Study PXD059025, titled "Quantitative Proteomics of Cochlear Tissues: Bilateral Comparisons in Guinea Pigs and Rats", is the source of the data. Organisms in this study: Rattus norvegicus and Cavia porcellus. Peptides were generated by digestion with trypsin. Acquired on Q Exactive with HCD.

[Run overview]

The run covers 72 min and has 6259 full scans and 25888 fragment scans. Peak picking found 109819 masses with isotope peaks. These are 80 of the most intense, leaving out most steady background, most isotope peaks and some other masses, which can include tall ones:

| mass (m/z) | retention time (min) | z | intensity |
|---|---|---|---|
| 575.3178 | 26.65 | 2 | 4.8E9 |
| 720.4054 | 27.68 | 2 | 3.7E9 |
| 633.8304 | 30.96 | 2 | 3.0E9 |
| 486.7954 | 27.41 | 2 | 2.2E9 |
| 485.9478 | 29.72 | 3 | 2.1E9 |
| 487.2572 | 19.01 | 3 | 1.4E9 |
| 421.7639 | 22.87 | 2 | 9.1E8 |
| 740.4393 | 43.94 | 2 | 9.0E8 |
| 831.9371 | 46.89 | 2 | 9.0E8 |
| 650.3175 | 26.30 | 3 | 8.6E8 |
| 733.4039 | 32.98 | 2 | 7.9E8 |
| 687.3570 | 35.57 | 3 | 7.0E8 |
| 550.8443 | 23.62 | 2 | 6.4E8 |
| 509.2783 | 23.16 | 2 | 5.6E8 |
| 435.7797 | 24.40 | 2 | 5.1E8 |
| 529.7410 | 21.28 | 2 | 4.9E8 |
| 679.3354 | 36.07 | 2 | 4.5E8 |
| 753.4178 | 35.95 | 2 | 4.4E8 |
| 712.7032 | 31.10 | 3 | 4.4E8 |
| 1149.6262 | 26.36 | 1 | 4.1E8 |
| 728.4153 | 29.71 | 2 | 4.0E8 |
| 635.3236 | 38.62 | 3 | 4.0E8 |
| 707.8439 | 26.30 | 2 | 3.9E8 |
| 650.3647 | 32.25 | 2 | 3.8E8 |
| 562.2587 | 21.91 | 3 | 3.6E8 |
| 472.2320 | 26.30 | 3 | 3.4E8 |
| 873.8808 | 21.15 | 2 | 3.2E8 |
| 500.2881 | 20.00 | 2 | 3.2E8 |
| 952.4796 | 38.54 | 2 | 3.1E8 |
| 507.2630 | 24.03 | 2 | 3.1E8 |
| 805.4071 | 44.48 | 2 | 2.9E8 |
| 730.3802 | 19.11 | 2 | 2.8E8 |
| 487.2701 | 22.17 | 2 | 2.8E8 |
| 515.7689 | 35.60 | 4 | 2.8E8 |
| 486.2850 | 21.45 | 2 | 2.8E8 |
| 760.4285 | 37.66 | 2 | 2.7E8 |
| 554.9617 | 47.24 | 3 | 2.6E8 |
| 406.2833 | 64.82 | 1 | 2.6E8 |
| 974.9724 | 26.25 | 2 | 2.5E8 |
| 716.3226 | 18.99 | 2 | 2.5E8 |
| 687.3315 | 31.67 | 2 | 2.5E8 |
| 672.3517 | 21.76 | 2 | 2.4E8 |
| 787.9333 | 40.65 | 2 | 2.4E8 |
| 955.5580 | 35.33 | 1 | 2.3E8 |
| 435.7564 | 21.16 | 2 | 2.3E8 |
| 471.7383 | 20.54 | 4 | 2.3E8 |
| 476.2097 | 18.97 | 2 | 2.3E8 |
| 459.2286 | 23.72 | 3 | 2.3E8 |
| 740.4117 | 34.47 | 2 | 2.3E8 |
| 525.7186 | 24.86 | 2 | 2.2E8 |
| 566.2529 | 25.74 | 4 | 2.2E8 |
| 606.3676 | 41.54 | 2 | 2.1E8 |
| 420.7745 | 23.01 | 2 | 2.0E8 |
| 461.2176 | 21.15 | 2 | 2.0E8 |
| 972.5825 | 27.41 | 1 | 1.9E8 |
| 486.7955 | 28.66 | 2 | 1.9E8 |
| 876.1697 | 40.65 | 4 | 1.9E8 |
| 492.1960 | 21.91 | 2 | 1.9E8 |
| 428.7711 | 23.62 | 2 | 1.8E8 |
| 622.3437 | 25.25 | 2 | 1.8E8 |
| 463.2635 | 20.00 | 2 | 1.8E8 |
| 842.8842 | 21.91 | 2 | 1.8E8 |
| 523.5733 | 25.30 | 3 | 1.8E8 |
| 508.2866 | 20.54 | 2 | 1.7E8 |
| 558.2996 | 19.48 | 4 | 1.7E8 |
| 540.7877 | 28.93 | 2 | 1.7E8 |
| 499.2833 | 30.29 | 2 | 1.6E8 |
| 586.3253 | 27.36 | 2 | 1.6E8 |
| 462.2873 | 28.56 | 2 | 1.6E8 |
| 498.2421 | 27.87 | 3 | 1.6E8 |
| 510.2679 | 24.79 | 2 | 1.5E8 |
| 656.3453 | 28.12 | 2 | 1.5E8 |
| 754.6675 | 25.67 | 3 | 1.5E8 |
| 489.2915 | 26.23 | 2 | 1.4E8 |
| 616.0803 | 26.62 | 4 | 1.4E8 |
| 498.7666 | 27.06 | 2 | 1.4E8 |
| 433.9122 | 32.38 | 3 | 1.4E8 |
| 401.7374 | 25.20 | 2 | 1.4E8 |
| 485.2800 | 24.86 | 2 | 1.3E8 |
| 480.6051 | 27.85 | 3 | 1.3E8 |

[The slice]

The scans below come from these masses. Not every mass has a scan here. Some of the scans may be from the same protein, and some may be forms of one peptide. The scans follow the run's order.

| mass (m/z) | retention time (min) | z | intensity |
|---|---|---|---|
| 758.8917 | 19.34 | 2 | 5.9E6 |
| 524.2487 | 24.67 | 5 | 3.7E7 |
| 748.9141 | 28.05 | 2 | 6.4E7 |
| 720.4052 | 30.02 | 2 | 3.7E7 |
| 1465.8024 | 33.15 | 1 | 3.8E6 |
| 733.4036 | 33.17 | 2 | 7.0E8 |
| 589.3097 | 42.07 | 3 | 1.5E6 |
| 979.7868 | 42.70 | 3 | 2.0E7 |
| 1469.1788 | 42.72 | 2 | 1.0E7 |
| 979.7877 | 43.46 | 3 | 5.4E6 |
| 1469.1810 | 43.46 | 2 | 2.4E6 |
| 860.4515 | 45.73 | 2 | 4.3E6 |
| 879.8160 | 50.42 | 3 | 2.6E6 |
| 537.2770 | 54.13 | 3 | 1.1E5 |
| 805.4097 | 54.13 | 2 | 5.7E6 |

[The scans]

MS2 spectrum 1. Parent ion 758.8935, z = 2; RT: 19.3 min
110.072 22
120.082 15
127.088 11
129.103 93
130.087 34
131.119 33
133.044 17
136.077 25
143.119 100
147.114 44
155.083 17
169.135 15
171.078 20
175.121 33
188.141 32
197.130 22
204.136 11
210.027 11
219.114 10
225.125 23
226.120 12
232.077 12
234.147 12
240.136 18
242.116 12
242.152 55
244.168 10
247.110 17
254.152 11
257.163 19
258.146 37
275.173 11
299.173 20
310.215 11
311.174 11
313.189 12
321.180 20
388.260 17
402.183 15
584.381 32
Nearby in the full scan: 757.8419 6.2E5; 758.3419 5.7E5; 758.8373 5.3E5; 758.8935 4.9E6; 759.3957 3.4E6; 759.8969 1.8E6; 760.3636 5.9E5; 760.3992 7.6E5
Peak assignments: 129.103 y(1)-H2O, 130.087 y(1)-NH3, 133.044 imm(C(cam)), 147.114 y(1), 225.125 b(2)-NH3, 242.152 b(2), 257.163 y(2)-H2O, 258.146 y(2)-NH3, 275.173 y(2), 310.215 int PVL, 313.189 b(3), 388.260 y(3), 584.381 y(5)
ID: LQAC[+57.0215]C[+57.0215]D[+57.0215]KPVLQK (outside chance, 20%); else LQAC[+57.0215]C[+57.0215]DK[+57.0215]PVLQK (outside chance, 15%); else another sequence or form (favoured, 65%)
Protein: Albumin (Alb, P02770), if the peptide is right

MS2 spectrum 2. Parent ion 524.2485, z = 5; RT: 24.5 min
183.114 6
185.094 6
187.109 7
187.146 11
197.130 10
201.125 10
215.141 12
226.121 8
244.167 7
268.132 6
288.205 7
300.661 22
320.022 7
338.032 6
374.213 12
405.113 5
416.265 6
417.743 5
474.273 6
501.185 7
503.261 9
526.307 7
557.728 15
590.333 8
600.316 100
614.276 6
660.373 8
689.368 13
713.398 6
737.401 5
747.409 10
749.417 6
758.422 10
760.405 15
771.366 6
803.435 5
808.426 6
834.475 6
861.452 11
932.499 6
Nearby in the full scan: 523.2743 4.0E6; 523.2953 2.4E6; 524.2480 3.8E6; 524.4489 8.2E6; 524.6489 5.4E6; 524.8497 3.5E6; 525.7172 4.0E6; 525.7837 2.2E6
Peak assignments: 201.125 y(2)-NH3, 557.728 b(9)++, 614.276 b(10)++
ID: INKEC[+57.0215]C[+57.0215]HGDLLEC[+57.0215]ADDRAELAK (uncertain, 60%); else another sequence or form (uncertain, 40%)
Protein: Albumin (Alb, P02770), if the peptide is right

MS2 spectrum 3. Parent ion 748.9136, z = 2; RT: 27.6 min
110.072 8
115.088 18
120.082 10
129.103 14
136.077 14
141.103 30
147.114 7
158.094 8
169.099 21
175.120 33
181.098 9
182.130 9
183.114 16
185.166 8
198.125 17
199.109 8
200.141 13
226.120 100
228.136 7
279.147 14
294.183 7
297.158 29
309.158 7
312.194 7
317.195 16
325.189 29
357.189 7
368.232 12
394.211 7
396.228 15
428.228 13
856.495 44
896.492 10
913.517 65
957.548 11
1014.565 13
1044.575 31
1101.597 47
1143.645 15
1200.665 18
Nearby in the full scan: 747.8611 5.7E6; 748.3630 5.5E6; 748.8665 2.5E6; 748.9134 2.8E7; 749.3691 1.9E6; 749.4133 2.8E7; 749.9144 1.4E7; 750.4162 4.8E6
Peak assignments: 141.103 a(2), 158.094 y(1)-NH3, 169.099 b(2), 175.120 y(1), 181.098 int TP-H2O, 198.125 int PQ-CO, 199.109 int TP, 200.141 int QV-CO, 226.120 int PQ, 228.136 int QV, 279.147 b(3)-H2O, 294.183 int PTL-H2O, 297.158 b(3), 312.194 int PTL, 317.195 y(3), 325.189 int PQV, 368.232 a(4), 396.228 b(4), 896.492 y(8)-NH3, 913.517 y(8), 1014.565 y(9), 1101.597 y(10), 1200.665 y(11)
ID: APQVSTPTLVE[+57.0215]AAR (uncertain, 55%); else another sequence or form (uncertain, 45%)
Protein: Albumin (Alb, P02770), if the peptide is right

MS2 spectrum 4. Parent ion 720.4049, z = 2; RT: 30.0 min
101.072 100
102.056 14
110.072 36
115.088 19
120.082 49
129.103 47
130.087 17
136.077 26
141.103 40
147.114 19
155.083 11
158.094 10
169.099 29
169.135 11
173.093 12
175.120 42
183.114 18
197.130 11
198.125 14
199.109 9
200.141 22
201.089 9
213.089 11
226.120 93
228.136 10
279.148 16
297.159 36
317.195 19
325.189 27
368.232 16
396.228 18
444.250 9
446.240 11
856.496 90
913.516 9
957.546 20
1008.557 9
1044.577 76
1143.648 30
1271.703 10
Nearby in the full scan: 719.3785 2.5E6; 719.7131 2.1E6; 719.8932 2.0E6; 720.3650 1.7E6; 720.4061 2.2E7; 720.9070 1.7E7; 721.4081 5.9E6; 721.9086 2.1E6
Peak assignments: 101.072 imm(Q), 102.056 imm(E), 141.103 a(2), 158.094 y(1)-NH3, 169.099 b(2), 173.093 int EA-CO, 175.120 y(1), 198.125 int PQ-CO, 199.109 int TP, 200.141 int QV-CO, 201.089 int EA, 226.120 int PQ, 228.136 int QV, 279.148 b(3)-H2O, 297.159 b(3), 317.195 y(3), 325.189 int PQV, 368.232 a(4), 396.228 b(4), 446.240 y(4), 856.496 y(8), 957.546 y(9), 1044.577 y(10), 1143.648 y(11), 1271.703 y(12)
ID: APQVSTPTLVEAAR (secure, 99%)
Protein: Albumin (Alb, P02770)

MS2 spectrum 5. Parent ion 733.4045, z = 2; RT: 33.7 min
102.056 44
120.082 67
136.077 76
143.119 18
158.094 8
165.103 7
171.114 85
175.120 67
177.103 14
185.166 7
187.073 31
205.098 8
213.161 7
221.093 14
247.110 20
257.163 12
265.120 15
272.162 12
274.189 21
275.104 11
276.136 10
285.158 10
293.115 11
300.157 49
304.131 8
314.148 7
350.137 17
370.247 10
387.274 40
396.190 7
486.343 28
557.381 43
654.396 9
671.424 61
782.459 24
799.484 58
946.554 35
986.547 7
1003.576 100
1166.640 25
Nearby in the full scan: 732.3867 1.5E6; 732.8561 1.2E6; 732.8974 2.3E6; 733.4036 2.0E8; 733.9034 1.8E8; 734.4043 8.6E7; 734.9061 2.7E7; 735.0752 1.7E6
Peak assignments: 102.056 imm(E), 120.082 imm(F), 136.077 imm(Y), 143.119 a(2), 158.094 y(1)-NH3, 171.114 b(2), 175.120 y(1), 177.103 int GF-CO, 185.166 int VL-CO, 187.073 int GE, 205.098 int GF, 213.161 int VL, 221.093 int YG, 257.163 y(2)-NH3, 265.120 int EY-CO, 272.162 a(3), 274.189 y(2), 275.104 int EY-H2O, 276.136 int FQ, 285.158 int NAV, 293.115 int EY, 300.157 b(3), 314.148 int QNA, 350.137 int GEY, 370.247 y(3)-NH3, 387.274 y(3), 486.343 y(4), 557.381 y(5), 654.396 y(6)-NH3, 671.424 y(6), 782.459 y(7)-NH3, 799.484 y(7), 946.554 y(8), 986.547 y(9)-NH3, 1003.576 y(9), 1166.640 y(10)
ID: LGEYGFQNAVLVR (secure, 99%)
Protein: Albumin (Alb, P02770)

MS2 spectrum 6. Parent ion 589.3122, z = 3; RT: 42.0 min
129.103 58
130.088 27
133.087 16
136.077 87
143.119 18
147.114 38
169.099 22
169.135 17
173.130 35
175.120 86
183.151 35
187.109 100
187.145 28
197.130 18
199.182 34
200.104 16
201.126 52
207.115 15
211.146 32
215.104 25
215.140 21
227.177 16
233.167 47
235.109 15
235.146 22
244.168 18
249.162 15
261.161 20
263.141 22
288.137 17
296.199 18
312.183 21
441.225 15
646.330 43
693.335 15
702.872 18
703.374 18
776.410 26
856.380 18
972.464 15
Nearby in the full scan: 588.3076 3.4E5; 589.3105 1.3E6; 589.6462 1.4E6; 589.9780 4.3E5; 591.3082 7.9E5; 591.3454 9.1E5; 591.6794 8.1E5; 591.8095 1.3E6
Peak assignments: 136.077 imm(Y), 175.120 y(1), 187.109 a(2), 215.104 b(2), 646.330 y(10)++, 693.335 y(5)-NH3, 702.872 y(11)++, 703.374 y(11)++ isotope, 776.410 y(12)++
ID: DVFLGTFLYEYSRR (probable, 90%)
Protein: Albumin (Alb, P02770)

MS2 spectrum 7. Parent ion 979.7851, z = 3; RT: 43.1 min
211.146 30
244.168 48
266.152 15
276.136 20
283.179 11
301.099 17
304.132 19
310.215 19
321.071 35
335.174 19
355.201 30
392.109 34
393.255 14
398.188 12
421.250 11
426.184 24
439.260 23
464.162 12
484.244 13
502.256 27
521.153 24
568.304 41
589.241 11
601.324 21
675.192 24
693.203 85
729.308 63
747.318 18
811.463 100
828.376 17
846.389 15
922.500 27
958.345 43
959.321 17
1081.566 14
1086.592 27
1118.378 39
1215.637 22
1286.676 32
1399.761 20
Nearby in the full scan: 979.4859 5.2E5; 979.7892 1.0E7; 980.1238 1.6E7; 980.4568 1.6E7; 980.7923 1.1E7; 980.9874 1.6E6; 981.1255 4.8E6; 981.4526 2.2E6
Peak assignments: 211.146 int PL, 244.168 y(2), 266.152 int PPA, 276.136 int FQ, 310.215 int PLV, 321.071 b(2), 355.201 y(3)-H2O, 392.109 b(3), 426.184 int PPAC[+57.0215], 439.260 int PLVE, 484.244 y(4)-H2O, 502.256 y(4), 521.153 b(4), 568.304 int PLVEE, 601.324 y(5), 675.192 b(6)-H2O, 693.203 b(6), 811.463 y(7), 922.500 y(8)-NH3, 958.345 b(9), 1086.592 y(9), 1118.378 b(10), 1215.637 y(10), 1286.676 y(11), 1399.761 y(12)
ID: C[+57.0215]C[+57.0215]AEGDPPAC[+57.0215]YGTVLAEFQPLVEEPK (secure, 99%)
Protein: Albumin (Alb, P02770)

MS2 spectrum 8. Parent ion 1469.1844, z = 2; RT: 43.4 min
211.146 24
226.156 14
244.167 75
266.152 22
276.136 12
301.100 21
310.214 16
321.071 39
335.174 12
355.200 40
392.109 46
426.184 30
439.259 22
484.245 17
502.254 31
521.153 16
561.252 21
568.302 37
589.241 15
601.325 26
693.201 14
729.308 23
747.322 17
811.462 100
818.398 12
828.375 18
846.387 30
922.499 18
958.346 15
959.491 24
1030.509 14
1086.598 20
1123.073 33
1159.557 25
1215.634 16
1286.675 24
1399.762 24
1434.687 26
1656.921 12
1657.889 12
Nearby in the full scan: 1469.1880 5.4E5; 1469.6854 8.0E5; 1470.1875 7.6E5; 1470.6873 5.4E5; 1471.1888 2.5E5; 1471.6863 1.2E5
Same neutral mass as scan 7, in a different charge state and at about the same time. Shared peaks include that scan's y(2), y(4), y(5), y(7), y(9), y(10), y(11) and y(12).
Peak assignments: 211.146 int PL, 226.156 y(2)-H2O, 244.167 y(2), 266.152 int PPA, 276.136 int FQ, 310.214 int PLV, 321.071 b(2), 355.200 y(3)-H2O, 392.109 b(3), 426.184 int PPAC[+57.0215], 439.259 int PLVE, 484.245 y(4)-H2O, 502.254 y(4), 521.153 b(4), 568.302 int PLVEE, 601.325 y(5), 693.201 b(6), 811.462 y(7), 922.499 y(8)-NH3, 958.346 b(9), 1086.598 y(9), 1123.073 y(20)++, 1215.634 y(10), 1286.675 y(11), 1399.762 y(12)
ID: C[+57.0215]C[+57.0215]AEGDPPAC[+57.0215]YGTVLAEFQPLVEEPK (secure, 99%)
Protein: Albumin (Alb, P02770)

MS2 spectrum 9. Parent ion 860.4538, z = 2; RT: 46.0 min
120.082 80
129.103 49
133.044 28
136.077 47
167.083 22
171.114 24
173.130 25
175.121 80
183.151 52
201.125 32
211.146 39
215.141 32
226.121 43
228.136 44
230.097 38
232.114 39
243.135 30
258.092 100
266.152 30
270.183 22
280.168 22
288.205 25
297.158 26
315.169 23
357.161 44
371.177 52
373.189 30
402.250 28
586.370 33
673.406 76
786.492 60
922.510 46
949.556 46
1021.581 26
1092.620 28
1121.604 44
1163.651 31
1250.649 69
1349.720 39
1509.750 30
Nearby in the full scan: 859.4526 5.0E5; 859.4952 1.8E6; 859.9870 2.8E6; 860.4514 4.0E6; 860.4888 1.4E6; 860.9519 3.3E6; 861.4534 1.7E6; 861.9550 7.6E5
Peak assignments: 133.044 imm(C(cam)), 136.077 imm(Y), 173.130 int LS-CO, 175.121 y(1), 183.151 a(2), 201.125 int LS, 211.146 b(2), 228.136 int LN, 230.097 int PC[+57.0215]-CO, 258.092 int PC[+57.0215], 357.161 int PC[+57.0215]V, 371.177 b(3), 402.250 y(3), 586.370 y(5), 673.406 y(6), 786.492 y(7), 949.556 y(8), 1121.604 y(9), 1250.649 y(10), 1349.720 y(11), 1509.750 y(12)
ID: LPC[+57.0215]VED[+57.0215]YLSAILNR (favoured, 75%); else another sequence or form (outside chance, 25%)
Protein: Albumin (Alb, P02770), if the peptide is right

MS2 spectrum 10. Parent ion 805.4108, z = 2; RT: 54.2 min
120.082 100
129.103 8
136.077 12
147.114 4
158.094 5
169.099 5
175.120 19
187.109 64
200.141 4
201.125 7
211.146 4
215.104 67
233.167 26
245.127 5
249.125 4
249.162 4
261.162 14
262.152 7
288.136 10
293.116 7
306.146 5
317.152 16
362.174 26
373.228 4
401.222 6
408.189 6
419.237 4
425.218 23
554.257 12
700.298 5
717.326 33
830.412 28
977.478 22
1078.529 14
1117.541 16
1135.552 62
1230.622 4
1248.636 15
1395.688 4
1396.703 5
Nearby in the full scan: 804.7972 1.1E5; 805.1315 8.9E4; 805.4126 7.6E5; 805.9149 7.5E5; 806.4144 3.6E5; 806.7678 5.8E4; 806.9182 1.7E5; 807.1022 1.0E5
Peak assignments: 120.082 imm(F), 136.077 imm(Y), 158.094 y(1)-NH3, 175.120 y(1), 187.109 a(2), 215.104 b(2), 233.167 int FL-CO, 245.127 y(2)-NH3, 249.125 int TF, 261.162 int FL, 262.152 y(2), 288.136 int GTF-H2O, 293.116 int YE, 306.146 int GTF, 362.174 b(3), 408.189 y(3)-NH3, 425.218 y(3), 554.257 y(4), 700.298 y(5)-NH3, 717.326 y(5), 830.412 y(6), 977.478 y(7), 1078.529 y(8), 1117.541 y(9)-H2O, 1135.552 y(9), 1230.622 y(10)-H2O, 1248.636 y(10)
ID: DVFLGTFLYEYSR (secure, 99%)
Protein: Albumin (Alb, P02770)

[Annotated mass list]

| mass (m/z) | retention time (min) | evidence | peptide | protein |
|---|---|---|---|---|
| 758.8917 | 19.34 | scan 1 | LQAC[+57.0215]C[+57.0215]D[+57.0215]KPVLQK (only a guess) | Alb, if the peptide is right |
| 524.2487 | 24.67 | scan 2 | INKEC[+57.0215]C[+57.0215]HGDLLEC[+57.0215]ADDRAELAK (uncertain) | Alb, if the peptide is right |
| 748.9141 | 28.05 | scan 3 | APQVSTPTLVE[+57.0215]AAR (uncertain) | Alb, if the peptide is right |
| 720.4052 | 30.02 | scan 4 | APQVSTPTLVEAAR | Alb |
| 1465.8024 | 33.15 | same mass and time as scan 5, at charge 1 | LGEYGFQNAVLVR | Alb |
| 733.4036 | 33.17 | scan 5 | LGEYGFQNAVLVR | Alb |
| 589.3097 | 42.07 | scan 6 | DVFLGTFLYEYSRR | Alb |
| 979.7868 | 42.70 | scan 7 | C[+57.0215]C[+57.0215]AEGDPPAC[+57.0215]YGTVLAEFQPLVEEPK | Alb |
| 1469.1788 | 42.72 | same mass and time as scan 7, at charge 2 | C[+57.0215]C[+57.0215]AEGDPPAC[+57.0215]YGTVLAEFQPLVEEPK | Alb |
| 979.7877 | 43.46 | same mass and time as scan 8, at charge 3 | C[+57.0215]C[+57.0215]AEGDPPAC[+57.0215]YGTVLAEFQPLVEEPK | Alb |
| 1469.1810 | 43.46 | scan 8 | C[+57.0215]C[+57.0215]AEGDPPAC[+57.0215]YGTVLAEFQPLVEEPK | Alb |
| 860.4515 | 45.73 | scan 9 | LPC[+57.0215]VED[+57.0215]YLSAILNR (uncertain) | Alb, if the peptide is right |
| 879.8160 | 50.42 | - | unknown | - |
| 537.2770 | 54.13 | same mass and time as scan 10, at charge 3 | DVFLGTFLYEYSR | Alb |
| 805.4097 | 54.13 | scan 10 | DVFLGTFLYEYSR | Alb |

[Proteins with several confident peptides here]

- Scans 4, 5, 6, 7, 8 and 10: 5 peptides of Albumin (Alb, P02770). These scans cover residues 348-361, 384-409, 422-434 and 439-452 of its 608 residues. Scans 1, 2, 3 and 9 may belong here too.